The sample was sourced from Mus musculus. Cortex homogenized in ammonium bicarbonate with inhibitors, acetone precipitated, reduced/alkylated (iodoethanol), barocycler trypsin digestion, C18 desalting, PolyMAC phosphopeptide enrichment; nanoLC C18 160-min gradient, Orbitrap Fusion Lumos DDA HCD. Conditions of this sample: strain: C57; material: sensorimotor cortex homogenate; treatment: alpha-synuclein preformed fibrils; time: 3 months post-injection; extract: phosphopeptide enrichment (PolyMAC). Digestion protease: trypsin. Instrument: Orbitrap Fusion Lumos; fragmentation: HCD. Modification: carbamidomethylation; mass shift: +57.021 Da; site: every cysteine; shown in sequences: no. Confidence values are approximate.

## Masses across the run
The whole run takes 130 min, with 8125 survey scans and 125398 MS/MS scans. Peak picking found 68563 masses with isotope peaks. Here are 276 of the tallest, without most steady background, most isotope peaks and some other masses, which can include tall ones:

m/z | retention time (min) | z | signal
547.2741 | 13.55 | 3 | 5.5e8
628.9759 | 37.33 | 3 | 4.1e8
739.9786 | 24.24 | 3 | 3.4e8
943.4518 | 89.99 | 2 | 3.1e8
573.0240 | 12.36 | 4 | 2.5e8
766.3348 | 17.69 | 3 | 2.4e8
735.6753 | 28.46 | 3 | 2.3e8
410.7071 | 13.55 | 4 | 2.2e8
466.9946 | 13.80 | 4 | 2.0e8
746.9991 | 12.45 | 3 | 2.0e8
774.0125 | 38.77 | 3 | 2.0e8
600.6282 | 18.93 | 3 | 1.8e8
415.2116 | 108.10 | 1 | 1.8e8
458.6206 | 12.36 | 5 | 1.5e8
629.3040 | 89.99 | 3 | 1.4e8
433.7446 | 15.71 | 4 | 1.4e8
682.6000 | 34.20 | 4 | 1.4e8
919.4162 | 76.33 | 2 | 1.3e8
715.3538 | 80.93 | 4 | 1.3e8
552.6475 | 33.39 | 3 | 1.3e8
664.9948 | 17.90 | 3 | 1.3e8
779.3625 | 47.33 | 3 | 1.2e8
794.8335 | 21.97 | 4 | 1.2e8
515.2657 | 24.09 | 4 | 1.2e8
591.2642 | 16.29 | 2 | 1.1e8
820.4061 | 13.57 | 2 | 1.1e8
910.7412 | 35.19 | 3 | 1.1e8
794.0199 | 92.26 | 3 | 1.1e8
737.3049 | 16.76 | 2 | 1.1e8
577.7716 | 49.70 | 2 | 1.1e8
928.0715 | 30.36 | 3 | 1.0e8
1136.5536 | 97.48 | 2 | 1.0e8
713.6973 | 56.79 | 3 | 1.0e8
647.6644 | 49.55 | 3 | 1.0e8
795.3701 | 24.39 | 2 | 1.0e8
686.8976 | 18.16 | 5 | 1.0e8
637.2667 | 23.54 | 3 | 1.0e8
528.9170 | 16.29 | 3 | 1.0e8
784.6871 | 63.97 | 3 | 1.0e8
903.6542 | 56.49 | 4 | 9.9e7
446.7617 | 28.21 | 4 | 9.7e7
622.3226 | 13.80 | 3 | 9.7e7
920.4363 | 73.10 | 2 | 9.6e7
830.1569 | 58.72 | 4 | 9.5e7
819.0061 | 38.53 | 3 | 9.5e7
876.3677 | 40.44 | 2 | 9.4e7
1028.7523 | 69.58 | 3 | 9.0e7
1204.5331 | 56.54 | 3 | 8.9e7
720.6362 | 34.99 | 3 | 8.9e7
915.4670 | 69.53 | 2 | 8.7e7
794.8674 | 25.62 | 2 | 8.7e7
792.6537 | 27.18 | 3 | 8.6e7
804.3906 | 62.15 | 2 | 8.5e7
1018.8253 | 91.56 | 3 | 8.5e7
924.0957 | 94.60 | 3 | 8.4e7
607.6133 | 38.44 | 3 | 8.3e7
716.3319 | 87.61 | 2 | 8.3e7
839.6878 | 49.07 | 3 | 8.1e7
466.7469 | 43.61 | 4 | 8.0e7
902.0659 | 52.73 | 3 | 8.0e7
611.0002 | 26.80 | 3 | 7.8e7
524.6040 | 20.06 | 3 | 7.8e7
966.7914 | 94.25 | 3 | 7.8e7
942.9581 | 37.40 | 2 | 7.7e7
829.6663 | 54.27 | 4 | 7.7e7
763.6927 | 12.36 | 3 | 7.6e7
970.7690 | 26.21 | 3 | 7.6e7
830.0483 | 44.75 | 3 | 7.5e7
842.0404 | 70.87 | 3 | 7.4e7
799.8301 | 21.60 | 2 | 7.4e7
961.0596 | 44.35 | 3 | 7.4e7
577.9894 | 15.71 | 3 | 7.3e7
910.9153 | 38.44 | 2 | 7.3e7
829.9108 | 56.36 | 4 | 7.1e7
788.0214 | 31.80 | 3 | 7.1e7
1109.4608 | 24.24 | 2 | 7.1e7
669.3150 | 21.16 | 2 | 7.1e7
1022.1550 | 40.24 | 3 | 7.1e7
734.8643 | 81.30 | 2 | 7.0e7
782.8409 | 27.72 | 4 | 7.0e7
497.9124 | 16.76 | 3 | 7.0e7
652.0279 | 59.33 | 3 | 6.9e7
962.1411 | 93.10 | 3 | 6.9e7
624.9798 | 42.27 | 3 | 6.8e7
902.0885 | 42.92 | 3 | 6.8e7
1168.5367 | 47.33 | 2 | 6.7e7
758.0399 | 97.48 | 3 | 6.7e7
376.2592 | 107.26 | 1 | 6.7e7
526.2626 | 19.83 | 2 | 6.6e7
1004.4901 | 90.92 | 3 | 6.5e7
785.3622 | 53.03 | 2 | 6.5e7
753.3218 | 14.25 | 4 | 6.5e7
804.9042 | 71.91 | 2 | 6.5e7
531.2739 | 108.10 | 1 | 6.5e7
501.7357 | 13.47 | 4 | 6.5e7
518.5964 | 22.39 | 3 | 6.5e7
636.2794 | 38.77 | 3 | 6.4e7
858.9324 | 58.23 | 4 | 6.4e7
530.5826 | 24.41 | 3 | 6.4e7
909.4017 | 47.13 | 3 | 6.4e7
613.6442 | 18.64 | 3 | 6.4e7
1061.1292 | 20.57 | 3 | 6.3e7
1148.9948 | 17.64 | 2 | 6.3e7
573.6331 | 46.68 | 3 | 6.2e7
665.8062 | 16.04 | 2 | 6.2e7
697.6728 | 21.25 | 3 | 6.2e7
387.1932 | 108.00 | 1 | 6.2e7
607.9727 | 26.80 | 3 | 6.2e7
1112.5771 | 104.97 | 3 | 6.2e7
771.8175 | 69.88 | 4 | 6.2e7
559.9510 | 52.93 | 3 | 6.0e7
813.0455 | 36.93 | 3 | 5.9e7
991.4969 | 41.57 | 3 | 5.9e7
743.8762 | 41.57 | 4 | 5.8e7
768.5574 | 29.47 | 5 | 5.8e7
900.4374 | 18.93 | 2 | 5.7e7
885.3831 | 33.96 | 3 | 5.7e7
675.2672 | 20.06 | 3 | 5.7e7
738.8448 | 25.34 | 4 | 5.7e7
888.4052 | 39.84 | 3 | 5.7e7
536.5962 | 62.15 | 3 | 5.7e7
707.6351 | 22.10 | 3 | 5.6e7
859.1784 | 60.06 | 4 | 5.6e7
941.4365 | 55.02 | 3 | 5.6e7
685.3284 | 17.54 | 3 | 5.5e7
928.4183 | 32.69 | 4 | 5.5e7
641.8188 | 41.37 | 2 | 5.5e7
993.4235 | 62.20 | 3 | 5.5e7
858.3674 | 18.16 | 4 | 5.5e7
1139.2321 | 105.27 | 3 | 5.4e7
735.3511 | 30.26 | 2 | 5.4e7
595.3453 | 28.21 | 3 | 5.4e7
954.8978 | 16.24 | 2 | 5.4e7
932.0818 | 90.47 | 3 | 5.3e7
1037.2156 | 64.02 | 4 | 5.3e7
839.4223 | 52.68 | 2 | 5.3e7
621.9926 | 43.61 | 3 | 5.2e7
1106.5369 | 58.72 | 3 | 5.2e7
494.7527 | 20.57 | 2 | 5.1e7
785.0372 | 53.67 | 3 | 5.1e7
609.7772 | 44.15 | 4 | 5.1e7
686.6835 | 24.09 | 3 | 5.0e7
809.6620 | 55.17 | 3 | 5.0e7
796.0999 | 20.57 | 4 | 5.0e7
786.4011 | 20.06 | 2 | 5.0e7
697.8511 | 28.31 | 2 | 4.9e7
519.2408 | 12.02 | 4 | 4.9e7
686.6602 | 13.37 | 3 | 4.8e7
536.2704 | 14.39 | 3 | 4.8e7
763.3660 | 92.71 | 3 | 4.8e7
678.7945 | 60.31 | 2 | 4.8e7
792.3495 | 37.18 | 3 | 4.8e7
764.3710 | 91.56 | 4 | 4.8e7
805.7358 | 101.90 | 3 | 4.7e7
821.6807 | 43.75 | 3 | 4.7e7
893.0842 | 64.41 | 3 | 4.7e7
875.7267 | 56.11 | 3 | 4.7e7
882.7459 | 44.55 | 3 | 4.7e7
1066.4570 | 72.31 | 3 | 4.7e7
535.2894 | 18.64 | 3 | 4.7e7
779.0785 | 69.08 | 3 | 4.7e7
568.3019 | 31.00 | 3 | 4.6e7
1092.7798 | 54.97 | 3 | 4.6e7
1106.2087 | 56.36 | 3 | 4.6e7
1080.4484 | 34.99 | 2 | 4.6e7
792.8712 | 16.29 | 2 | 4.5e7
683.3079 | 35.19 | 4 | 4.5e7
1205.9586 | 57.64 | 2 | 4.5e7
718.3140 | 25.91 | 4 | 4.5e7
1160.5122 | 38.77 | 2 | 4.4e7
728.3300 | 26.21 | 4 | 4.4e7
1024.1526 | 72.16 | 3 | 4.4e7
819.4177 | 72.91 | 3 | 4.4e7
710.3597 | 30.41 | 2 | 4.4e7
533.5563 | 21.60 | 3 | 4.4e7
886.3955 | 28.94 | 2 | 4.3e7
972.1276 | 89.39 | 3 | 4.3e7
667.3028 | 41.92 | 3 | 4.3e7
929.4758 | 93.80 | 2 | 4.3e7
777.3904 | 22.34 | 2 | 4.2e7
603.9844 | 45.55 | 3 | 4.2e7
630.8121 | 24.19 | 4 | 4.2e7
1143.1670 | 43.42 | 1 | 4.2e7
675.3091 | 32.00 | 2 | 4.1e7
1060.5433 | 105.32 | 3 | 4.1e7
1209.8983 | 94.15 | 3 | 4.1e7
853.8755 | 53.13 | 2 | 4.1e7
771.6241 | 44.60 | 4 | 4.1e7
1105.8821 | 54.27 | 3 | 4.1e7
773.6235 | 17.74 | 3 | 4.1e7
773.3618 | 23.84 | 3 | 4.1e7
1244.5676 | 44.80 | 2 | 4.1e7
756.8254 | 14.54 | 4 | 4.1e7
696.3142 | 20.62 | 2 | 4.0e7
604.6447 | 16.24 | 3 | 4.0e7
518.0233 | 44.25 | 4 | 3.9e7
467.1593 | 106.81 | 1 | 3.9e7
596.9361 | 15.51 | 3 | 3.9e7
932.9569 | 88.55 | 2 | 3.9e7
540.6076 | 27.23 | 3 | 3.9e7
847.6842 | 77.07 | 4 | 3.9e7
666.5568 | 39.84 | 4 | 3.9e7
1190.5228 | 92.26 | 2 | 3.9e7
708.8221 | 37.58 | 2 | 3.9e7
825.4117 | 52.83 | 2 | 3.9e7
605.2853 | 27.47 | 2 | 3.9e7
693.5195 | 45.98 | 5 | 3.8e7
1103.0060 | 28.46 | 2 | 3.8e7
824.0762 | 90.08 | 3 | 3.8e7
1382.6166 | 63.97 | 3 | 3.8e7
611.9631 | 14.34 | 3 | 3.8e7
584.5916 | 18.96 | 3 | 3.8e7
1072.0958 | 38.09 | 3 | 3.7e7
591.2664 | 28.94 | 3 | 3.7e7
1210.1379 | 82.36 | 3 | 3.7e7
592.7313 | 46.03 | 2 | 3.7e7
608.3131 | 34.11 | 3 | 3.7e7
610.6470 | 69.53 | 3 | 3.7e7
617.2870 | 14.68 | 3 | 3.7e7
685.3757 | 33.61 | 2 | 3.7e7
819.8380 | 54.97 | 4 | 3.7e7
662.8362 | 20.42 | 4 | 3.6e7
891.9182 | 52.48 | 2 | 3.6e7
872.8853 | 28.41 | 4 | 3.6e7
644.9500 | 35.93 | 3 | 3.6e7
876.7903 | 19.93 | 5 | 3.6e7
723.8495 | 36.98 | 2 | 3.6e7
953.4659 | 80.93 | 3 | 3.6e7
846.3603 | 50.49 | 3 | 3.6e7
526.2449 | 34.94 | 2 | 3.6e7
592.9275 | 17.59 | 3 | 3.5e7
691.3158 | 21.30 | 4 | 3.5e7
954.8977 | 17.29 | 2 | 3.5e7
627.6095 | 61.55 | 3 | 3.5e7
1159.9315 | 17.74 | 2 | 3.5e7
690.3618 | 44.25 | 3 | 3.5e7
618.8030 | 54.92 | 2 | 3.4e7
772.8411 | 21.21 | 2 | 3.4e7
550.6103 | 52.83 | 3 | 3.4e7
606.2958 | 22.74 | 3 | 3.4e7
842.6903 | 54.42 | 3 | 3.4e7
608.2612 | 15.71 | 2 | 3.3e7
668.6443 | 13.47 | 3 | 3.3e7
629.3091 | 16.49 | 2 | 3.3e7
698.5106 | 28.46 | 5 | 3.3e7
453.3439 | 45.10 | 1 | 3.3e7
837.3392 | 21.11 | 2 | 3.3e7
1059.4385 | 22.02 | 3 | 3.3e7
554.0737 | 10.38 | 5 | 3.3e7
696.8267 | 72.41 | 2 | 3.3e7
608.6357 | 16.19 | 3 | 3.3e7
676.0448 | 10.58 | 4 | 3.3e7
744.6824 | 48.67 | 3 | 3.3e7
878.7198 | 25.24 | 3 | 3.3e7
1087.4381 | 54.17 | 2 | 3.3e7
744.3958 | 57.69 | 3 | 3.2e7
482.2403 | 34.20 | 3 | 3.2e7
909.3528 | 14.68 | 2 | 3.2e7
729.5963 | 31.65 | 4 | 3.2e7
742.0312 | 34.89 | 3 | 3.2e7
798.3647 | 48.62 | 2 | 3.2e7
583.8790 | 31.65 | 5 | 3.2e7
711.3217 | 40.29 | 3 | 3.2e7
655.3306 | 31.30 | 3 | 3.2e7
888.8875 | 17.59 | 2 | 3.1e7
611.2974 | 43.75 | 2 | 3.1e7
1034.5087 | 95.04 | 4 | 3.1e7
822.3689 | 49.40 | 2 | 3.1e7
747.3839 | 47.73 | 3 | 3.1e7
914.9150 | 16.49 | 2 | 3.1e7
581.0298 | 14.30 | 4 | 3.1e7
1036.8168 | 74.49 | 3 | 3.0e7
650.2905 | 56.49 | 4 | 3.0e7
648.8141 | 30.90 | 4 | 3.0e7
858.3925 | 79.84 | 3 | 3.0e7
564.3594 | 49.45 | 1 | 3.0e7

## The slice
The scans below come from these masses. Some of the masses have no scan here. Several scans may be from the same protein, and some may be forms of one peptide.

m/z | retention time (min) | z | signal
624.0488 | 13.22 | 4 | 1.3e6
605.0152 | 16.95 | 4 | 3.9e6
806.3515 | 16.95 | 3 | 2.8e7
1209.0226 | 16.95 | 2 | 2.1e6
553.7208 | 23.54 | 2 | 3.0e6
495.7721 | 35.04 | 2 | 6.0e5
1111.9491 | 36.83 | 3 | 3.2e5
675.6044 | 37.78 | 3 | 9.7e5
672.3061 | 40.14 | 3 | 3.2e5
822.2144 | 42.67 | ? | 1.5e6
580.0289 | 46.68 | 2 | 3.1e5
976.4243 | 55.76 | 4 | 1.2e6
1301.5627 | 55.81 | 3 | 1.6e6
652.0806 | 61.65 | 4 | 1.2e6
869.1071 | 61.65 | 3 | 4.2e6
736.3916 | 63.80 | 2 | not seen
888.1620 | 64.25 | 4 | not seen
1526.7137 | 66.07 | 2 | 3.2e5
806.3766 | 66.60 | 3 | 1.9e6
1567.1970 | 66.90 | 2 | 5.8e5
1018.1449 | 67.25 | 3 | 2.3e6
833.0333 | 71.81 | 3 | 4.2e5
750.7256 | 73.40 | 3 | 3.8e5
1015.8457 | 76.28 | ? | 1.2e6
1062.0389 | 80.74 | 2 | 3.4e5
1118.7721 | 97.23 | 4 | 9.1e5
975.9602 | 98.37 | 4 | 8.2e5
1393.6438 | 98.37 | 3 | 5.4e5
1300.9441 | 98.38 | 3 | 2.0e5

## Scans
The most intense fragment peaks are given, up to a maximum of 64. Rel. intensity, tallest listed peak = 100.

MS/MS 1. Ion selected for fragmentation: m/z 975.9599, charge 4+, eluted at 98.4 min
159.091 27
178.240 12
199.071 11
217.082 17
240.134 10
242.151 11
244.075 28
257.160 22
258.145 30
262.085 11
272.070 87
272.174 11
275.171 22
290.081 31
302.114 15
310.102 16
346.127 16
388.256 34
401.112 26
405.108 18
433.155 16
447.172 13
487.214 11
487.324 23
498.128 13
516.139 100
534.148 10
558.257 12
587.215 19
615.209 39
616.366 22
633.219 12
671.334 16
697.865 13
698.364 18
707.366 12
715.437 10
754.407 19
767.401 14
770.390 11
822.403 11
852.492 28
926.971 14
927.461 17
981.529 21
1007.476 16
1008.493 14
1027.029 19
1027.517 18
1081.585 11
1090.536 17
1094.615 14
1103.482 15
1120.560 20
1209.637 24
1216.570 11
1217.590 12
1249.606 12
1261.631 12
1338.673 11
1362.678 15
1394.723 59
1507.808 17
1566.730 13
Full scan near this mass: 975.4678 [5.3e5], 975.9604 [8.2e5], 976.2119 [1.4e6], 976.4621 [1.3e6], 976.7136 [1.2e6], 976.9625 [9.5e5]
Proposed sequence: ECEDVMDWINDKEAIVTSEELGQDLEHVEVLQK
Confidence: firm, 99%
Competing matches: none found
Protein: Spectrin alpha chain, non-erythrocytic 1 (Sptan1, P16546)
Matched peaks:
mz,ion
159.091,imm. W
199.071,int SE-H2O
217.082,int SE
242.151,int LQ
257.160,y2-H2O
258.145,y2-NH3
262.085,a2
272.070,b2-H2O
275.171,y2
290.081,b2
302.114,int DW
388.256,y3
401.112,b3-H2O
405.108,int CED
433.155,int MDW
447.172,int TSEE
487.214,int NDKE
487.324,y4
516.139,b4-H2O
534.148,b4
615.209,b5-H2O
616.366,y5
633.219,b5
697.865,y12++
698.364,y12++ M+1
715.437,y6
754.407,y13++
852.492,y7
926.971,y16++
981.529,y8
1027.029,y18++
1094.615,y9
1209.637,y10
1394.723,y12
1507.808,y13

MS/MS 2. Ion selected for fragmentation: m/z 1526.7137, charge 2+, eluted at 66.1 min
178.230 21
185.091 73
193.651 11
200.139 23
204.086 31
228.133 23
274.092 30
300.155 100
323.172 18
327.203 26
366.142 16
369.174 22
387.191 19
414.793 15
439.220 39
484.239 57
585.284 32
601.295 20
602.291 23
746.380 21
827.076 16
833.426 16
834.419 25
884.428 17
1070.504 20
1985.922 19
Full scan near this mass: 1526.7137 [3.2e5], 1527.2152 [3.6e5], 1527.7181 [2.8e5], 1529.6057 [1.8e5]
Proposed sequence: QVVEYYASQGIS(+79.97)PGAPRPSTPAMTPSPSP
Confidence: speculative, 35%
Competing matches: QVVEYYASQGISPGAPRPST(+79.97)PAMTPSPSP [speculative, 30%]; QVVEYYASQGISPGAPRPS(+79.97)TPAMTPSPSP [speculative, 15%]; QVVEYYAS(+79.97)QGISPGAPRPSTPAMTPSPSP [speculative, 5%]; something else [speculative, 15%]
Positional isomers that this scan does not fully resolve.
Protein: Copine-6 (Cpne6, Q9Z140)
Matched peaks (first sequence):
mz,ion
185.091,y2-H2O
200.139,a2
228.133,b2
300.155,y3
323.172,int PGAP
327.203,b3
369.174,y4-H2O
387.191,y4
439.220,b4-NH3
484.239,y5
585.284,y6
601.295,b5-H2O
602.291,b5-NH3
884.428,y9

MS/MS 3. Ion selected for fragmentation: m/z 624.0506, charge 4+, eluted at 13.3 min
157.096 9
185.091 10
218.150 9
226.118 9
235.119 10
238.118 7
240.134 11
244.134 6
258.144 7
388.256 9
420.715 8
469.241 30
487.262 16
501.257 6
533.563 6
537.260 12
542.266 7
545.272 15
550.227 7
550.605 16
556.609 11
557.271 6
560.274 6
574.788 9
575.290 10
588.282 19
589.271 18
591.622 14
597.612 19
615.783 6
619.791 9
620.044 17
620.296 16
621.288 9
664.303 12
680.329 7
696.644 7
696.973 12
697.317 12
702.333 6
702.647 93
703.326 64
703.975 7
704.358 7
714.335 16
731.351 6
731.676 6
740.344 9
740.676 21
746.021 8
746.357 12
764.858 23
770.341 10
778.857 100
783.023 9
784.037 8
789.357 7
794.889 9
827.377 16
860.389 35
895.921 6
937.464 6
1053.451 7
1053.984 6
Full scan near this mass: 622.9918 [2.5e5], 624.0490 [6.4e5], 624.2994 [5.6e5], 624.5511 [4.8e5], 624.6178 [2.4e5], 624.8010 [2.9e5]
Proposed sequence: RTQSSGQDGRPQEEPHAEDLQK
Confidence: firm, 99%
Competing matches: none found
Protein: Phosphatidylinositol 4-phosphate 5-kinase type-1 gamma (Pip5k1c, O70161)
Matched peaks:
mz,ion
226.118,int PQ
235.119,int PH
258.144,y2-NH3
388.256,y3
420.715,y7++
469.241,y8++
537.260,b10++
542.266,b5-H2O
545.272,y14+++
550.227,int PHAED
560.274,b5
589.271,y10-H2O++
597.612,b16+++
619.791,parent-NH3++++
620.044,parent-NH3++++ M+1
620.296,parent-NH3++++ M+2
621.288,b17+++
664.303,b18+++
702.333,y12-NH3++
702.647,b19+++
703.326,y19+++
714.335,b13++
740.344,b20+++
740.676,b20+++ M+1
746.021,y20+++
746.357,y20+++ M+1
770.341,b14-NH3++
778.857,b14++
783.023,b21+++
827.377,b15++
860.389,b8
895.921,b16++
937.464,y8
1053.451,b19++

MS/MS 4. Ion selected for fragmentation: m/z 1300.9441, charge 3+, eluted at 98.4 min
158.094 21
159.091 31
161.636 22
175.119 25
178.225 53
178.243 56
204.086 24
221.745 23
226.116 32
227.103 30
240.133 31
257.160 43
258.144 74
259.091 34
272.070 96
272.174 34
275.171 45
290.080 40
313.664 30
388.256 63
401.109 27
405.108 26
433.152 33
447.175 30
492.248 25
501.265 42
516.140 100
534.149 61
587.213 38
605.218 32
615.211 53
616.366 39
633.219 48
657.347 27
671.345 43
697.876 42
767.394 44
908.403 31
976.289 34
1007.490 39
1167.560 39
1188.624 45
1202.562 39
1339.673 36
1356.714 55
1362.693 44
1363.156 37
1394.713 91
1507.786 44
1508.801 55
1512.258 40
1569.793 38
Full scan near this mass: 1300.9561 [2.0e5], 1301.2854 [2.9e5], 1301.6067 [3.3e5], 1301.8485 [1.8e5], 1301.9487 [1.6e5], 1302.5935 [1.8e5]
The same neutral mass as scan 1, at another charge and at about the same time. The peaks in common include scan 1's b2, b4, b5, y2, y3 and y5.
Proposed sequence: ECEDVMDWINDKEAIVTSEELGQDLEHVEVLQK
Confidence: good, 90%
Competing matches: none found
Protein: Spectrin alpha chain, non-erythrocytic 1 (Sptan1, P16546)
Matched peaks:
mz,ion
159.091,imm. W
257.160,y2-H2O
258.144,y2-NH3
272.070,b2-H2O
275.171,y2
290.080,b2
388.256,y3
401.109,b3-H2O
405.108,int CED
433.152,int MDW
516.140,b4-H2O
534.149,b4
615.211,b5-H2O
616.366,y5
633.219,b5

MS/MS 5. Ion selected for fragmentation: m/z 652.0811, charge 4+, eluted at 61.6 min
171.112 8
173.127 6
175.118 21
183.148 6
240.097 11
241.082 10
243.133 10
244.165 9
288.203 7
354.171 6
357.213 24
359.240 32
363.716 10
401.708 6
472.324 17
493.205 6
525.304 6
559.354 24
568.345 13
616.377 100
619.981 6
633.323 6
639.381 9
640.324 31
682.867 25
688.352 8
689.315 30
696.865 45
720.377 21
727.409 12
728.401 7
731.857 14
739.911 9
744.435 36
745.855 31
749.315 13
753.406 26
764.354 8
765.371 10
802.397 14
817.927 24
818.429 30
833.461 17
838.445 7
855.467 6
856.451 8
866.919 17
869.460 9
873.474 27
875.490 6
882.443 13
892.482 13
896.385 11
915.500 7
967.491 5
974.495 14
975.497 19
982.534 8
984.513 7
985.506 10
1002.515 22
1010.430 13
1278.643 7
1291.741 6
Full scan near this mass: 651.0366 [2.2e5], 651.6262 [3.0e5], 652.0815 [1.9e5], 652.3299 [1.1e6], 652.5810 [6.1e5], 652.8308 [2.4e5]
Proposed sequence: KLDPAQS(+79.97)ASRENLLEEQGSIALR
Confidence: fair, 65%
Competing matches: KLDPAQSAS(+79.97)RENLLEEQGSIALR [speculative, 30%]
Positional isomers that this scan does not fully resolve.
Protein: Spectrin alpha chain, non-erythrocytic 1 (Sptan1, P16546)
Matched peaks (first sequence):
mz,ion
175.118,y1
243.133,int LE
288.203,y2
357.213,b3
359.240,y3
363.716,y7-H2O++
472.324,y4
525.304,b5
559.354,y5
616.377,y6
640.324,b12-H3PO4++
689.315,b12++
696.865,b13-H3PO4++
727.409,y7-NH3
744.435,y7
745.855,b13++
753.406,b14-H3PO4++
802.397,b14++
817.927,b15-H3PO4++
818.429,b15-H3PO4++ M+1
855.467,y8-H2O
856.451,y8-NH3
866.919,b15++
873.474,y8
882.443,b16-H3PO4++
984.513,y9-H2O
985.506,y9-NH3
1002.515,y9

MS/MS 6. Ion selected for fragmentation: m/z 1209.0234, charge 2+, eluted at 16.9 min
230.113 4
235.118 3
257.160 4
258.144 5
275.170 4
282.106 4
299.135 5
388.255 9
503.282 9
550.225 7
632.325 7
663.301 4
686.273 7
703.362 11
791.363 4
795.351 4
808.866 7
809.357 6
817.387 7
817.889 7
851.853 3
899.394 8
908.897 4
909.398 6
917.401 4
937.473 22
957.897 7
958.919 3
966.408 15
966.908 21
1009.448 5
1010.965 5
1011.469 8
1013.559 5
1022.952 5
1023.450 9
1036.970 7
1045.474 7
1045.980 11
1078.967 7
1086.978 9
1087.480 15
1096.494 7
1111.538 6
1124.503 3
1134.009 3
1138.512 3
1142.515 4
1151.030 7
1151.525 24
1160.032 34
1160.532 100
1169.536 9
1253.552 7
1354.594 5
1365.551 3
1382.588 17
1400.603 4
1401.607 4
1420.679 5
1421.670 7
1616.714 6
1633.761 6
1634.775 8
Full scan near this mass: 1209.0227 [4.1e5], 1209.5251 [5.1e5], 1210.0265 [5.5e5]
Proposed sequence: TQS(+79.97)SGQDGRPQEEPHAEDLQK
Confidence: good, 95%
Competing matches: none found
Protein: Phosphatidylinositol 4-phosphate 5-kinase type-1 gamma (Pip5k1c, O70161)
Matched peaks:
mz,ion
230.113,b2
235.118,int PH
257.160,y2-H2O
258.144,y2-NH3
275.170,y2
299.135,b3-H3PO4
388.255,y3
503.282,y4
550.225,int PHAED
632.325,y5
686.273,b7-H3PO4
703.362,y6
808.866,b15-H3PO4++
899.394,b9-H3PO4
908.897,b17-H3PO4++
909.398,b17-H3PO4++ M+1
937.473,y8
957.897,b17++
966.408,b18-H3PO4++
966.908,b18-H3PO4++ M+1
1010.965,y18++
1011.469,y18++ M+1
1022.952,b19-H3PO4++
1023.450,b19-H3PO4++ M+1
1045.474,y19-H3PO4++
1045.980,y19-H3PO4++ M+1
1086.978,b20-H3PO4++
1087.480,b20-H3PO4++ M+1
1124.503,b11-H3PO4
1160.032,parent-H3PO4++
1253.552,b12-H3PO4
1382.588,b13-H3PO4
1420.679,y12
1421.670,y12 M+1
1616.714,b15-H3PO4

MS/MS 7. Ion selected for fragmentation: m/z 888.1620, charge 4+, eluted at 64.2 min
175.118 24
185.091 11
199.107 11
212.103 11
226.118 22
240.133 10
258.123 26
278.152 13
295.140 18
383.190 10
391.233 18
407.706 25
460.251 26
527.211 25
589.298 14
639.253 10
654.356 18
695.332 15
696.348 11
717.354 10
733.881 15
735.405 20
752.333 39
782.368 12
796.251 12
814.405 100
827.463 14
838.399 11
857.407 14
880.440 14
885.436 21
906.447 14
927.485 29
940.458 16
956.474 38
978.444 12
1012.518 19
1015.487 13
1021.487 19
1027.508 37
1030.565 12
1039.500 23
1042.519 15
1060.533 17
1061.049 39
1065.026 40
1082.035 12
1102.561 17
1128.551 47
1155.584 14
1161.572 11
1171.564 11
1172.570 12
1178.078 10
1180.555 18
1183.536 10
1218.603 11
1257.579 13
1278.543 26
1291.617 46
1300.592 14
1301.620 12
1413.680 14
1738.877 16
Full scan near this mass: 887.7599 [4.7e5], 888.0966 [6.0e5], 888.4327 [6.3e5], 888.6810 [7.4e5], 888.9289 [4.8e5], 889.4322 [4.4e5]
Proposed sequence: unidentified

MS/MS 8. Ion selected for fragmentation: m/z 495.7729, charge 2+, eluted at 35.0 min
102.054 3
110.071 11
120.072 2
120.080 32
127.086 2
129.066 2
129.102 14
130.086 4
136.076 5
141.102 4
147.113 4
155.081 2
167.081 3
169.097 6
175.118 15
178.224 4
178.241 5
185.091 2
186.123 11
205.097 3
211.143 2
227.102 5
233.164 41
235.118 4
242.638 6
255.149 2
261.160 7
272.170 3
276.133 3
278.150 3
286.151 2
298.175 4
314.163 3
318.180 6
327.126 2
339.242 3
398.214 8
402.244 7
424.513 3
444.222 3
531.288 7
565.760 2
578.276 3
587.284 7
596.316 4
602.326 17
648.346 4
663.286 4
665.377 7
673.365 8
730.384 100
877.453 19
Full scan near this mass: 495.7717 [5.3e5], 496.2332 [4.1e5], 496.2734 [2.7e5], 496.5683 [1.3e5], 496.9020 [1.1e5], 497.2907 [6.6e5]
Proposed sequence: LFGAAEVQR
Confidence: firm, 99%
Competing matches: none found
Protein: Spectrin alpha chain, non-erythrocytic 1 (Sptan1, P16546)
Matched peaks:
mz,ion
102.054,imm. E
120.080,imm. F
129.066,int GA
175.118,y1
205.097,int FG
233.164,a2
261.160,b2
276.133,int FGA
286.151,y2-NH3
318.180,b3
402.244,y3
531.288,y4
602.326,y5
673.365,y6
730.384,y7
877.453,y8

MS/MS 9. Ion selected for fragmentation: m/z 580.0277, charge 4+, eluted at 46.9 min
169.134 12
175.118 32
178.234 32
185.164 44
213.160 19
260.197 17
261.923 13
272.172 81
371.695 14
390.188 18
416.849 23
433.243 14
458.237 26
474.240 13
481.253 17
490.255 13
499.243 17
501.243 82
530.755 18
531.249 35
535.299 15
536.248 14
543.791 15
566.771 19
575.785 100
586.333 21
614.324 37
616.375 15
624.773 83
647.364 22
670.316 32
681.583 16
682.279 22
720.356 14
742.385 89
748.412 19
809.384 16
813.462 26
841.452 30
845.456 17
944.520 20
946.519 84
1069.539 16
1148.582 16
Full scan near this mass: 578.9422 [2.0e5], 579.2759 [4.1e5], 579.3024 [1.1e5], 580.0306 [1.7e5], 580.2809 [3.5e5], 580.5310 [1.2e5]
Proposed sequence: RSEGALQVLDPGSRT(+79.97)PDGEPR
Confidence: tentative, 60%
Competing matches: RSEGALQVLDPGS(+79.97)RTPDGEPR [speculative, 35%]
Positional isomers that this scan does not fully resolve.
Protein: KN motif and ankyrin repeat domain-containing protein 3 (Kank3, Q9Z1P7)
Matched peaks (first sequence):
mz,ion
175.118,y1
185.164,int VL-CO
213.160,int VL
272.172,y2
371.695,b7++
416.849,y11+++
458.237,y4
501.243,b5
575.785,y11-H3PO4++
586.333,a6
614.324,b6
624.773,y11++
670.316,y6
682.279,y12++
742.385,b7
813.462,a8
841.452,b8

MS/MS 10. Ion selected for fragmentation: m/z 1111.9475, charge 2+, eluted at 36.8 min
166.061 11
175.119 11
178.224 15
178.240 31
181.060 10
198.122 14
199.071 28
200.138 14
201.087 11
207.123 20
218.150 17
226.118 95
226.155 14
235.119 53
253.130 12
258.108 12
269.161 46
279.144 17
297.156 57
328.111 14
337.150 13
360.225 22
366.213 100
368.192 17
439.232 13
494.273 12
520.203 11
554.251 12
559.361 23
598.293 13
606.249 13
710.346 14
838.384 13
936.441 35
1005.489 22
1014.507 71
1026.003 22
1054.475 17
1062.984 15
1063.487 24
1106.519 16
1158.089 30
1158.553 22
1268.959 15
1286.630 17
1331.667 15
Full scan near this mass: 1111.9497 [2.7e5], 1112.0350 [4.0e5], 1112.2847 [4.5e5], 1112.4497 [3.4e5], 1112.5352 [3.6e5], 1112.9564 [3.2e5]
Proposed sequence: AEDSYTSQHTS(+79.97)PESEGAPHL
Confidence: tentative, 55%
Competing matches: AEDSYTSQHT(+79.97)SPESEGAPHL [speculative, 30%]; something else [speculative, 15%]
Positional isomers that this scan does not fully resolve.
Protein: Epidermal growth factor receptor kinase substrate 8-like protein 2 (Eps8l2, Q99K30)
Matched peaks (first sequence):
mz,ion
201.087,b2
226.118,int GAP
258.108,int EGA
269.161,y2
366.213,y3
494.273,y5
710.346,y7
936.441,y9
1106.519,y11-H3PO4

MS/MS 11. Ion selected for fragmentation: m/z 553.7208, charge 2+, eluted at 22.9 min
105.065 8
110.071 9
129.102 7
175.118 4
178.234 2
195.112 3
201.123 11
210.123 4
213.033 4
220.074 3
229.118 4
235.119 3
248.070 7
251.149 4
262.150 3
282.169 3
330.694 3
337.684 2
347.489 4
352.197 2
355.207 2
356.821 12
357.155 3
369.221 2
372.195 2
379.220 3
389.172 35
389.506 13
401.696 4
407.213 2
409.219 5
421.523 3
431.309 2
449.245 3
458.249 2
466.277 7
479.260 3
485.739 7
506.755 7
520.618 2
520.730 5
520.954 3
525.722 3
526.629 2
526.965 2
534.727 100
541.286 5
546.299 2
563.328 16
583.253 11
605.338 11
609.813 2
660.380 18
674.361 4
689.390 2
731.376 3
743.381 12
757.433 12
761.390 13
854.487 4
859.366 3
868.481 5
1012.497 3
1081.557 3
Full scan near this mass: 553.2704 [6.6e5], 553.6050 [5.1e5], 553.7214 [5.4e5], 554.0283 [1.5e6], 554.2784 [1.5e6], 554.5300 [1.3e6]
Proposed sequence: SCSS(+79.97)PVFSR
Confidence: good, 90%
Competing matches: none found
Protein: Copine-6 (Cpne6, Q9Z140)
Matched peaks:
mz,ion
175.118,y1
220.074,a2
248.070,b2
262.150,y2
337.684,y6-H3PO4++
409.219,y3
605.338,y5
674.361,y6-H3PO4
761.390,y7-H3PO4
859.366,y7

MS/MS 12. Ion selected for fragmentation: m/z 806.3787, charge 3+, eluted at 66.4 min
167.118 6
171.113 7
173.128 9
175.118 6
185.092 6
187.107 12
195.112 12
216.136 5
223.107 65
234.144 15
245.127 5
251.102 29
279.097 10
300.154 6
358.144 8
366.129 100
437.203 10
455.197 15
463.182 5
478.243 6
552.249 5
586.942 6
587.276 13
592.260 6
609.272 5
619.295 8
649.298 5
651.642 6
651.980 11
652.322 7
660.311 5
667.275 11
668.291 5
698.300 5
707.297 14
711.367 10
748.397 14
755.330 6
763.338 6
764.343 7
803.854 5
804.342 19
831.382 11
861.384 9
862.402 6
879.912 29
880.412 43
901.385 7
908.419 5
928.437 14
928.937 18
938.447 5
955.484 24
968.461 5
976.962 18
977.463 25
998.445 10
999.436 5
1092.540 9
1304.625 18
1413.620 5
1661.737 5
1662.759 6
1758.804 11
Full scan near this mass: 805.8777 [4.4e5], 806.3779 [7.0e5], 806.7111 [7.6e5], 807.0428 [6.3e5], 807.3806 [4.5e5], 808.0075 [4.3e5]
Proposed sequence: SYDVPPPPMEPDHPFYSNISK
Confidence: firm, 99%
Competing matches: none found
Protein: Phosphoglycerate mutase 1 (Pgam1, Q9DBJ1)
Matched peaks:
mz,ion
167.118,int PP-CO
195.112,int PP
216.136,y2-H2O
223.107,a2
234.144,y2
245.127,int PF
251.102,b2
279.097,int YD
358.144,int PME
366.129,b3
455.197,int PPME
478.243,y8++
552.249,int PPPME
649.298,int PPPPME
667.275,int PPMEPD
711.367,y6
831.382,y14++
879.912,y15++
880.412,y15++ M+1
928.437,y16++
928.937,y16++ M+1
938.447,y8-NH3
955.484,y8
968.461,y17-NH3++
976.962,y17++
977.463,y17++ M+1
1092.540,y9
1304.625,y11
1661.737,y14
1758.804,y15

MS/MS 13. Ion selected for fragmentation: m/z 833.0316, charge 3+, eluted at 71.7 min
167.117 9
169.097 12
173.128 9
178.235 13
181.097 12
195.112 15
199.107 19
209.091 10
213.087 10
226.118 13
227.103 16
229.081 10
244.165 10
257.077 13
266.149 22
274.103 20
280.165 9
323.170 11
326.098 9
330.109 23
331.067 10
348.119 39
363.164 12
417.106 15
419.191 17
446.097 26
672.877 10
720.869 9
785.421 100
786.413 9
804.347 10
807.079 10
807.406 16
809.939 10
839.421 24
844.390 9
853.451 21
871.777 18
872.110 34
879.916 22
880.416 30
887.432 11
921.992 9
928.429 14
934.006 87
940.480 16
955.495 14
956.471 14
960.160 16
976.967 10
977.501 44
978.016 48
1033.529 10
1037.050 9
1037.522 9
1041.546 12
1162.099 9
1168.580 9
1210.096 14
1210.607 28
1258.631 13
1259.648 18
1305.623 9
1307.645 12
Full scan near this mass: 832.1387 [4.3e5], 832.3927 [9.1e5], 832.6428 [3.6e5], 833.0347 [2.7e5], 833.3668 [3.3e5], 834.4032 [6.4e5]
Against scan 12, the neutral mass is about 79.96 Da heavier. Recurring here: that scan's y8, y15++, y16++ and y17++. Moved by the same mass: scan 12's b2 to 331.067, b3 to 446.097.
Proposed sequence: S(+79.97)YDVPPPPMEPDHPFYSNISK
Confidence: fair, 70%
Competing matches: SY(+79.97)DVPPPPMEPDHPFYSNISK [speculative, 20%]
Positional isomers that this scan does not fully resolve.
Protein: Phosphoglycerate mutase 1 (Pgam1, Q9DBJ1)
Matched peaks (first sequence):
mz,ion
331.067,b2
348.119,b3-H3PO4
446.097,b3
879.916,y15++
880.416,y15++ M+1
928.429,y16++
955.495,y8
976.967,y17++

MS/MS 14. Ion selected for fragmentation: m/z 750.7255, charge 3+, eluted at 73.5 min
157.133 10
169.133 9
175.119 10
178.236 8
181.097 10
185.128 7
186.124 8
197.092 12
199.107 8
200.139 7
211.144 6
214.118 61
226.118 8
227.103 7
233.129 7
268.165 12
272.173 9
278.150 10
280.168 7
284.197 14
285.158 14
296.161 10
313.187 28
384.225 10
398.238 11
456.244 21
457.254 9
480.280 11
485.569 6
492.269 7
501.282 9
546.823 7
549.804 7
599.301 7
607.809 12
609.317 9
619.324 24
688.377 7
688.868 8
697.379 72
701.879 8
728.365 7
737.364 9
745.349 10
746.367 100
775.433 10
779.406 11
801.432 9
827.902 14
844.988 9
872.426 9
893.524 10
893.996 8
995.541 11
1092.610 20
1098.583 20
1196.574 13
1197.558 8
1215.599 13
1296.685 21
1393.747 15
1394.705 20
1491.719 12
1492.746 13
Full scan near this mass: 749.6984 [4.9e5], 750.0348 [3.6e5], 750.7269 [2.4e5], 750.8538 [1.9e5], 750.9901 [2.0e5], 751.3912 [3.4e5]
Proposed sequence: VNVALVYPPTPTVIS(+79.97)PCSKK
Confidence: firm, 98%
Competing matches: none found
Protein: Malignant fibrous histiocytoma-amplified sequence 1 homolog (Mfhas1, Q3V1N1)
Matched peaks:
mz,ion
157.133,int AL-CO
181.097,int PT-H2O
185.128,int AL
186.124,a2
197.092,b2-NH3
199.107,int PT
214.118,b2
284.197,int VAL
285.158,int NVA
296.161,b3-NH3
313.187,b3
384.225,b4
398.238,int NVAL
480.280,b5-NH3
549.804,y10-H3PO4++
619.324,y5
697.379,y13-H3PO4++
737.364,y13-H2O++
746.367,y13++
801.432,y7-H3PO4
827.902,y14++
1196.574,y10
1296.685,y12-H3PO4
1393.747,y13-H3PO4
1491.719,y13

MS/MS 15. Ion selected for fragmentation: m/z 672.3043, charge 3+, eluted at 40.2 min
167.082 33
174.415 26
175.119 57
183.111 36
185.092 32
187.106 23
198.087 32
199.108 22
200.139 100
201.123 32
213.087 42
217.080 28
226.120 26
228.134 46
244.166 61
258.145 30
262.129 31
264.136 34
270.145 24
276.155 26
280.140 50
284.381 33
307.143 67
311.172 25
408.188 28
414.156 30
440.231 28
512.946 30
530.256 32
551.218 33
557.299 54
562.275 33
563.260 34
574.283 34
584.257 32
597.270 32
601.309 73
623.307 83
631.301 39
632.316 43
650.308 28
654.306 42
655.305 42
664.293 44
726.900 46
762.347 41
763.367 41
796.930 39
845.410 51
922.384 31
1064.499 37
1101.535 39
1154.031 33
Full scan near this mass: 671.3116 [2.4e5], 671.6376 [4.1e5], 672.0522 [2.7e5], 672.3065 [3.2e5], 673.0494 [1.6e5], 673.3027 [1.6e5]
Proposed sequence: no reliable match

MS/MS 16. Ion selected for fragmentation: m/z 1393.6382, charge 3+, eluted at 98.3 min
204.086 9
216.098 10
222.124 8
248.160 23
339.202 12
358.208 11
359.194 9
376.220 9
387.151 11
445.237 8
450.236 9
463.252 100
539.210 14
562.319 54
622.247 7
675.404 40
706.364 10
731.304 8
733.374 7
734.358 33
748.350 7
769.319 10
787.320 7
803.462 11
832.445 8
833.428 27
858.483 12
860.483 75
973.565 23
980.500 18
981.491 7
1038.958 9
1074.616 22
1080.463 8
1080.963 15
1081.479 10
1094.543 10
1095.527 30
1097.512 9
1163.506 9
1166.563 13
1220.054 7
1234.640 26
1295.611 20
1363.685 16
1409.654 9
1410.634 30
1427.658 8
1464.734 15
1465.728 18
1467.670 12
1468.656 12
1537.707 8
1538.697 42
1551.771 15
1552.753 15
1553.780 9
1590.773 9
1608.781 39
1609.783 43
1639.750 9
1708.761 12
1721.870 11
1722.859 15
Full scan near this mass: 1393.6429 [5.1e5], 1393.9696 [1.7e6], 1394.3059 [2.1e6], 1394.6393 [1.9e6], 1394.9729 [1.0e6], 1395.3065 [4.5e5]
Proposed sequence: QPLQFHVFDAEDGATS(+79.97)PSSDTFLGSTECTLGQIVSQTK
Confidence: tentative, 60%
Competing matches: QPLQFHVFDAEDGATSPS(+79.97)SDTFLGSTECTLGQIVSQTK [speculative, 10%]; QPLQFHVFDAEDGATSPSS(+79.97)DTFLGSTECTLGQIVSQTK [speculative, 5%]; QPLQFHVFDAEDGAT(+79.97)SPSSDTFLGSTECTLGQIVSQTK [speculative, 5%]; something else [speculative, 20%]
Positional isomers that this scan does not fully resolve.
Protein: Copine-6 (Cpne6, Q9Z140)
Matched peaks (first sequence):
mz,ion
216.098,int SQ
248.160,y2
339.202,b3
358.208,y3-H2O
359.194,y3-NH3
376.220,y3
387.151,int PSSD
445.237,y4-H2O
450.236,b4-NH3
463.252,y4
562.319,y5
675.404,y6
733.374,b6-H2O
734.358,b6-NH3
803.462,y7
832.445,b7-H2O
833.428,b7-NH3
860.483,y8
973.565,y9
980.500,b8-NH3
1074.616,y10
1094.543,b9-H2O
1095.527,b9-NH3
1166.563,b10-NH3
1234.640,y11
1295.611,b11-NH3
1363.685,y12
1409.654,b12-H2O
1410.634,b12-NH3
1427.658,b12
1464.734,y13
1465.728,y13 M+1
1537.707,b14-H2O
1538.697,b14-NH3
1551.771,y14
1590.773,y15-H2O
1608.781,y15
1609.783,y15 M+1
1639.750,b15-NH3
1721.870,y16
1722.859,y16 M+1

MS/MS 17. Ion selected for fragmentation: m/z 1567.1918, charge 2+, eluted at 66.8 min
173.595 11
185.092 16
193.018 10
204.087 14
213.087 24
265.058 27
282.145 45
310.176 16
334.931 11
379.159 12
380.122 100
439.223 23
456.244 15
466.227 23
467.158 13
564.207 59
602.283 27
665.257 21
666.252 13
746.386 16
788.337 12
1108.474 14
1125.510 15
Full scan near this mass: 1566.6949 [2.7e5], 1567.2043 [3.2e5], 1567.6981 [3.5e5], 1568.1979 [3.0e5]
Proposed sequence: QVVEYYASQGIS(+79.97)PGAPRPSTPAMTPSPS(+79.97)P at M+1
Confidence: speculative, 30%
Competing matches: QVVEYYASQGISPGAPRPST(+79.97)PAMTPSPS(+79.97)P at M+1 [speculative, 20%]; QVVEYY(+79.97)ASQGISPGAPRPSTPAMTPSPS(+79.97)P at M+1 [speculative, 15%]; QVVEYYASQGISPGAPRPS(+79.97)TPAMTPSPS(+79.97)P at M+1 [speculative, 5%]; something else [speculative, 30%]
Positional isomers that this scan does not fully resolve.
Protein: Copine-6 (Cpne6, Q9Z140), if the peptide is right
Matched peaks (first sequence):
mz,ion
185.092,y2-H3PO4
265.058,y2-H2O
282.145,y3-H3PO4
310.176,b3-NH3
380.122,y3
439.223,b4-NH3
456.244,b4
466.227,y5-H3PO4
467.158,y4
564.207,y5
602.283,b5-NH3
665.257,y6
1108.474,b10-NH3
1125.510,b10

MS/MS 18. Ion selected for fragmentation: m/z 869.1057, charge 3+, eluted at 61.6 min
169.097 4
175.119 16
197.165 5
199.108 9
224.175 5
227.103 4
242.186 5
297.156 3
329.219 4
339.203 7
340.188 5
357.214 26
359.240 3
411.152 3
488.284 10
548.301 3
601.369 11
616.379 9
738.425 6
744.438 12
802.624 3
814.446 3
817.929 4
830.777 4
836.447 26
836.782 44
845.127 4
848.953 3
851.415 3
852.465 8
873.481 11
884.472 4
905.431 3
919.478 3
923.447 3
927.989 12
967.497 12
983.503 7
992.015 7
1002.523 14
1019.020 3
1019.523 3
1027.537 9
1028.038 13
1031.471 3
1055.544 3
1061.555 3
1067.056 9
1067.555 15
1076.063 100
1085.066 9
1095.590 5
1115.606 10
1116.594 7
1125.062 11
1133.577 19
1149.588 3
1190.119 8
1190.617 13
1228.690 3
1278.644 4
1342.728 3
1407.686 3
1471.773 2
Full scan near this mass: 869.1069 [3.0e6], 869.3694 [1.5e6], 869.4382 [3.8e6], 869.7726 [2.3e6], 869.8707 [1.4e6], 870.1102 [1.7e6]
Proposed sequence: KLDPAQSAS(+79.97)RENLLEEQGSIALR
Confidence: firm, 98%
Competing matches: none found
Protein: Spectrin alpha chain, non-erythrocytic 1 (Sptan1, P16546)
Matched peaks:
mz,ion
169.097,int PA
175.119,y1
224.175,b2-H2O
242.186,b2
297.156,int PAQ
329.219,a3
339.203,b3-H2O
340.188,b3-NH3
357.214,b3
359.240,y3
616.379,y6
744.438,y7
814.446,y14++
817.929,b15-H3PO4++
836.447,parent-H3PO4+++
836.782,parent-H3PO4+++ M+1
848.953,y15-H3PO4++
873.481,y8
884.472,y16-H3PO4++
927.989,y17-H3PO4++
992.015,y18-H3PO4++
1002.523,y9
1027.537,y19-H3PO4++
1028.038,y19-H3PO4++ M+1
1076.063,y20-H3PO4++
1115.606,y10
1125.062,y20++
1133.577,y21-H3PO4++
1190.119,y22-H3PO4++
1190.617,y22-H3PO4++ M+1
1228.690,y11
1342.728,y12
1471.773,y13

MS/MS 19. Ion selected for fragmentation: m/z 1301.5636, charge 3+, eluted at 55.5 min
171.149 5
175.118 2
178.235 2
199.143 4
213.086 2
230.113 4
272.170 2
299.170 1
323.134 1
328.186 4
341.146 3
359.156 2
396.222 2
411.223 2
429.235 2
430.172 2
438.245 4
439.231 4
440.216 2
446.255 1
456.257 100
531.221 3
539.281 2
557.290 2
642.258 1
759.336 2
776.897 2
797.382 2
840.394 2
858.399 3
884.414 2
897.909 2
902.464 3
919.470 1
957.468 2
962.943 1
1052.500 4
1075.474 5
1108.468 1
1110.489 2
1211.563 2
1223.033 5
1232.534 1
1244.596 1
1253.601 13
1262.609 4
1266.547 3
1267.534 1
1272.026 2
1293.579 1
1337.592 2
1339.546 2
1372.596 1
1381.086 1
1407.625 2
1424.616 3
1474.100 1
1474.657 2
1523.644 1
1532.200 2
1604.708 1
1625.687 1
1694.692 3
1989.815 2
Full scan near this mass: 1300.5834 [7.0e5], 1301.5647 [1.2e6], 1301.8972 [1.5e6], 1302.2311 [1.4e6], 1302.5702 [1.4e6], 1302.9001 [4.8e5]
Proposed sequence: VVETQWDVSSAASPES(+79.97)PEECARPEEPASPEDPPSR
Confidence: firm, 98%
Competing matches: none found
Protein: Kelch repeat and BTB domain-containing protein 11 (Kbtbd11, Q8BNW9)
Matched peaks:
mz,ion
171.149,a2
175.118,y1
199.143,b2
213.086,int DP
230.113,int TQ
328.186,b3
341.146,int ETQ-H2O
359.156,int ETQ
411.223,b4-H2O
429.235,b4
430.172,int QWD
438.245,y4-H2O
439.231,y4-NH3
456.257,y4
531.221,int TQWD
539.281,b5-H2O
557.290,b5
797.382,y7
840.394,b7-H2O
858.399,b7
884.414,y8
897.909,y16++
957.468,b8
1052.500,y10
1075.474,y19++
1223.033,y22-H3PO4++
1266.547,y23-H3PO4++
1272.026,y22++
1293.579,y12-NH3
1337.592,y25-H3PO4++
1381.086,y26-H3PO4++
1407.625,y13
1424.616,y27-H3PO4++

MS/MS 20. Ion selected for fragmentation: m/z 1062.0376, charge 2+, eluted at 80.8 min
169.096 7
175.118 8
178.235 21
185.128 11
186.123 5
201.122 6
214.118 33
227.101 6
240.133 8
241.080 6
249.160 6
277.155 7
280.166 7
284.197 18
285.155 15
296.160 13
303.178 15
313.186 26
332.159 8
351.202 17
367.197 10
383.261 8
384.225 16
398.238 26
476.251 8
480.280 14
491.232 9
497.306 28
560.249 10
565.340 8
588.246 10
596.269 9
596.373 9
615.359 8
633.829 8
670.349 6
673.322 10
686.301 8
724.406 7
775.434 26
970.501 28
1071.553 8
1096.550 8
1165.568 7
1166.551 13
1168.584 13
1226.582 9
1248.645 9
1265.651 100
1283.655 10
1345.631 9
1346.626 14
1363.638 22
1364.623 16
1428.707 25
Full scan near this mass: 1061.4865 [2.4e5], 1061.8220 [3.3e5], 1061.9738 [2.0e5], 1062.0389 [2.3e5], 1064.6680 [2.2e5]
Proposed sequence: VNVALVYPPTPTVIS(+79.97)PCSK at M+1
Confidence: good, 95%
Competing matches: none found
Protein: Malignant fibrous histiocytoma-amplified sequence 1 homolog (Mfhas1, Q3V1N1)
Matched peaks:
mz,ion
185.128,int AL
186.123,a2
201.122,int TV
214.118,b2
284.197,int VAL
285.155,int NVA
296.160,b3-NH3
313.186,b3
367.197,b4-NH3
384.225,b4
398.238,int NVAL
480.280,b5-NH3
491.232,y4
497.306,b5
560.249,y5-H3PO4
596.373,b6
673.322,y6-H3PO4
970.501,y9-H3PO4
1071.553,y10-H3PO4
1168.584,y11-H3PO4
1265.651,y12-H3PO4
1345.631,y12-H2O
1346.626,y12-NH3
1363.638,y12
1428.707,y13-H3PO4

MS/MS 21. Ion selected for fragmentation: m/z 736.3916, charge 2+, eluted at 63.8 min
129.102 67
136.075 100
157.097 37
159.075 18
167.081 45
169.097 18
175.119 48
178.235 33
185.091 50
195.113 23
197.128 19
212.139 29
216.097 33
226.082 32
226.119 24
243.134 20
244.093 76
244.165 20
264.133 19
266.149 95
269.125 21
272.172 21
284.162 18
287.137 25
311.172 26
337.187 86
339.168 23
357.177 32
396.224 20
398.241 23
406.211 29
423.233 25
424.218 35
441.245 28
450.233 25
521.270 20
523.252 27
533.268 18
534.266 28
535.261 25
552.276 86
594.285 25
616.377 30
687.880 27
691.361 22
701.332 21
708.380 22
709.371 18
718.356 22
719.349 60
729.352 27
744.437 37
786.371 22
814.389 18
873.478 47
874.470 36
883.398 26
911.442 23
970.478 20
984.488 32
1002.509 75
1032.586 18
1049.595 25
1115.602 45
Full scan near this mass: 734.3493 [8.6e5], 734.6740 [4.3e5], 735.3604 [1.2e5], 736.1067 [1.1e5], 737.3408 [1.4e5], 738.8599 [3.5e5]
Relative to scan 18, the neutral mass is about 1133.53 Da lighter. Shared peaks include scan 18's y1, y6, y7, y8 and y10.
Proposed sequence: ENLLEEQGSIALR
Confidence: firm, 99%
Competing matches: none found
Protein: Spectrin alpha chain, non-erythrocytic 1 (Sptan1, P16546)
Matched peaks:
mz,ion
175.119,y1
216.097,a2
226.082,b2-H2O
244.093,b2
339.168,b3-H2O
357.177,b3
616.377,y6
744.437,y7
873.478,y8
1115.602,y10

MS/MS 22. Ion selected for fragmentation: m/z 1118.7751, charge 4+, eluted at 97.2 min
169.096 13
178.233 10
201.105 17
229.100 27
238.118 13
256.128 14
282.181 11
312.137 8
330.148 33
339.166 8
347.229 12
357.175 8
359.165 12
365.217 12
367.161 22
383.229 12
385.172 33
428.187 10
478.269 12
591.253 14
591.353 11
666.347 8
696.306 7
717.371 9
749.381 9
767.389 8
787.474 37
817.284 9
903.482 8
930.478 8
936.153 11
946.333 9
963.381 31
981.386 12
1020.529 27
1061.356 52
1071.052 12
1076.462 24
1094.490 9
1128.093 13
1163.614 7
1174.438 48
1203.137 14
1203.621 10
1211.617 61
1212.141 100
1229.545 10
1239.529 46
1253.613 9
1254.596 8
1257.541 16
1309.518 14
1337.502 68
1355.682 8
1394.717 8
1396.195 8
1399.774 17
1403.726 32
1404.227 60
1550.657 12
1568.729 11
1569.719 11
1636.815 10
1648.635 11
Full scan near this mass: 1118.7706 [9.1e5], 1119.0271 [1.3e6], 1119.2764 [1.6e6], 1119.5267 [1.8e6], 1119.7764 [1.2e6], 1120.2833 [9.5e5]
Proposed sequence: RSDS(+79.97)YQEDIYPMTPGTEPALTPDEWLGGINRDPVLMSLK
Confidence: good, 85%
Competing matches: RS(+79.97)DSYQEDIYPMTPGTEPALTPDEWLGGINRDPVLMSLK [speculative, 5%]
Positional isomers that this scan does not fully resolve.
Protein: Coronin-2B (Coro2b, Q8BH44)
Matched peaks (first sequence):
mz,ion
169.096,int PA
201.105,int PM-CO
229.100,int PM
238.118,int TPG-H2O
256.128,int TPG
282.181,int PAL
312.137,int PMT-H2O
330.148,int PMT
347.229,y3
357.175,int TPGT
359.165,b3
383.229,int PALT
385.172,int PGTE
428.187,b4-H3PO4
478.269,y4
591.253,b5-H3PO4
591.353,y5
787.474,y7
817.284,b6
936.153,y26+++
946.333,b7
963.381,b8-H3PO4
1020.529,y18++
1061.356,b8
1071.052,y19++
1076.462,b9-H3PO4
1174.438,b9
1203.137,y22-NH3++
1239.529,b10-H3PO4
1337.502,b10
1394.717,y26-H2O++
1399.774,y13
1403.726,y26++
1404.227,y26++ M+1
1648.635,b13-H2O

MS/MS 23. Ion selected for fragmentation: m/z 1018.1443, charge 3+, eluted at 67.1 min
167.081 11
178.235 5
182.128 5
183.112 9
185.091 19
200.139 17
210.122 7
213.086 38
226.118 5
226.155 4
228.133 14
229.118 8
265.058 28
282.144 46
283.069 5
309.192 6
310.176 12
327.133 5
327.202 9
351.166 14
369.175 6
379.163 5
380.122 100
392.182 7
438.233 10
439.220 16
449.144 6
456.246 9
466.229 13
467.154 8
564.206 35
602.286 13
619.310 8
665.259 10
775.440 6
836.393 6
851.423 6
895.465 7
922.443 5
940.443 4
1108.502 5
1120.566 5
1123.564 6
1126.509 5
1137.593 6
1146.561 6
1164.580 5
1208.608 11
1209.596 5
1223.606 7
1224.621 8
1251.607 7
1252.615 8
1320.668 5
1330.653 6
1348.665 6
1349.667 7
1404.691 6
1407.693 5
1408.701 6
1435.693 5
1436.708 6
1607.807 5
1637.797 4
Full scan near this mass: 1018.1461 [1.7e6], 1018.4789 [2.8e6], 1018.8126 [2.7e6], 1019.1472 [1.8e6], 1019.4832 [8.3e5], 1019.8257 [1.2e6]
Proposed sequence: QVVEYYASQGISPGAPRPSTPAMTPSPS(+79.97)P
Confidence: good, 90%
Competing matches: none found
Protein: Copine-6 (Cpne6, Q9Z140)
Matched peaks:
mz,ion
185.091,y2-H3PO4
200.139,a2
210.122,b2-H2O
226.118,int PGA
228.133,b2
229.118,int VE
265.058,y2-H2O
282.144,y3-H3PO4
283.069,y2
309.192,b3-H2O
310.176,b3-NH3
327.133,int YY
327.202,b3
369.175,y4-H3PO4
380.122,y3
392.182,int VEY
438.233,b4-H2O
439.220,b4-NH3
449.144,y4-H2O
456.246,b4
466.229,y5-H3PO4
467.154,y4
564.206,y5
602.286,b5-NH3
619.310,b5
665.259,y6
940.443,b8
1108.502,b10-NH3
1404.691,b13-H2O

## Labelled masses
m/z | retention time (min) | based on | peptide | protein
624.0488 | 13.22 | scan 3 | RTQSSGQDGRPQEEPHAEDLQK | Pip5k1c
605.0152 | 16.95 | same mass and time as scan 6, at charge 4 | TQS(+79.97)SGQDGRPQEEPHAEDLQK | Pip5k1c
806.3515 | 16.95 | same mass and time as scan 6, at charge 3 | TQS(+79.97)SGQDGRPQEEPHAEDLQK | Pip5k1c
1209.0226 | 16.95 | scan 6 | TQS(+79.97)SGQDGRPQEEPHAEDLQK | Pip5k1c
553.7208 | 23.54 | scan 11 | SCSS(+79.97)PVFSR | Cpne6
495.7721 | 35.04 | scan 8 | LFGAAEVQR | Sptan1
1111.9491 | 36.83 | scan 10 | AEDSYTSQHTS(+79.97)PESEGAPHL (site uncertain) | Eps8l2
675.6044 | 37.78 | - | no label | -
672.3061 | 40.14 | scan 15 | no label | -
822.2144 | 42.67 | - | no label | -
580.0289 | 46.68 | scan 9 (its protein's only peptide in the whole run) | RSEGALQVLDPGSRT(+79.97)PDGEPR (site uncertain) | Kank3 (rests on one peptide)
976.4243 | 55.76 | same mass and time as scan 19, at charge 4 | VVETQWDVSSAASPES(+79.97)PEECARPEEPASPEDPPSR | Kbtbd11
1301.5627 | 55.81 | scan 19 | VVETQWDVSSAASPES(+79.97)PEECARPEEPASPEDPPSR | Kbtbd11
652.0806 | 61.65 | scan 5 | KLDPAQS(+79.97)ASRENLLEEQGSIALR (site uncertain) | Sptan1
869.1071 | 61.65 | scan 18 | KLDPAQSAS(+79.97)RENLLEEQGSIALR | Sptan1
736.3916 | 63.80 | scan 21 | ENLLEEQGSIALR | Sptan1
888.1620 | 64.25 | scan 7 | no label | -
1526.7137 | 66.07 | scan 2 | QVVEYYASQGIS(+79.97)PGAPRPSTPAMTPSPSP (site uncertain) | Cpne6
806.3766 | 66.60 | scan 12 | SYDVPPPPMEPDHPFYSNISK | Pgam1
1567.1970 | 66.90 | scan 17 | QVVEYYASQGIS(+79.97)PGAPRPSTPAMTPSPS(+79.97)P at M+1 (only a guess) | Cpne6, if the peptide is right
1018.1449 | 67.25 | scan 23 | QVVEYYASQGISPGAPRPSTPAMTPSPS(+79.97)P | Cpne6
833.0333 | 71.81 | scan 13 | S(+79.97)YDVPPPPMEPDHPFYSNISK (site uncertain) | Pgam1
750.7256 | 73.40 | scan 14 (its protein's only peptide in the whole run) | VNVALVYPPTPTVIS(+79.97)PCSKK | Mfhas1 (rests on one peptide)
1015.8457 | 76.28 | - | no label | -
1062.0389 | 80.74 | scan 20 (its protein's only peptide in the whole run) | VNVALVYPPTPTVIS(+79.97)PCSK at M+1 | Mfhas1 (rests on one peptide)
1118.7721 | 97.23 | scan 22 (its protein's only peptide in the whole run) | RSDS(+79.97)YQEDIYPMTPGTEPALTPDEWLGGINRDPVLMSLK (site uncertain) | Coro2b (rests on one peptide)
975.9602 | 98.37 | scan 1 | ECEDVMDWINDKEAIVTSEELGQDLEHVEVLQK | Sptan1
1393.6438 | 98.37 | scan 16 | QPLQFHVFDAEDGATS(+79.97)PSSDTFLGSTECTLGQIVSQTK (site uncertain) | Cpne6
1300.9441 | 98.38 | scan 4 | ECEDVMDWINDKEAIVTSEELGQDLEHVEVLQK | Sptan1

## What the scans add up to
- Scans 1, 4, 5, 8, 18 and 21: 4 peptides of Spectrin alpha chain, non-erythrocytic 1 (Sptan1, P16546). These scans cover residues 157-189, 251-259 and 1023-1045 of its 2472 residues.
- Scans 2, 11, 16 and 23: 3 peptides of Copine-6 (Cpne6, Q9Z140). These scans cover residues 65-73, 85-122 and 529-557 of its 557 residues. Scan 17 may belong here too.
- Scans 3 and 6: 2 peptides of Phosphatidylinositol 4-phosphate 5-kinase type-1 gamma (Pip5k1c, O70161). These scans cover residues 551-572 of its 661 residues.
- Scans 14 and 20: 2 peptides of Malignant fibrous histiocytoma-amplified sequence 1 homolog (Mfhas1, Q3V1N1). These scans cover residues 1020-1039 of its 1048 residues.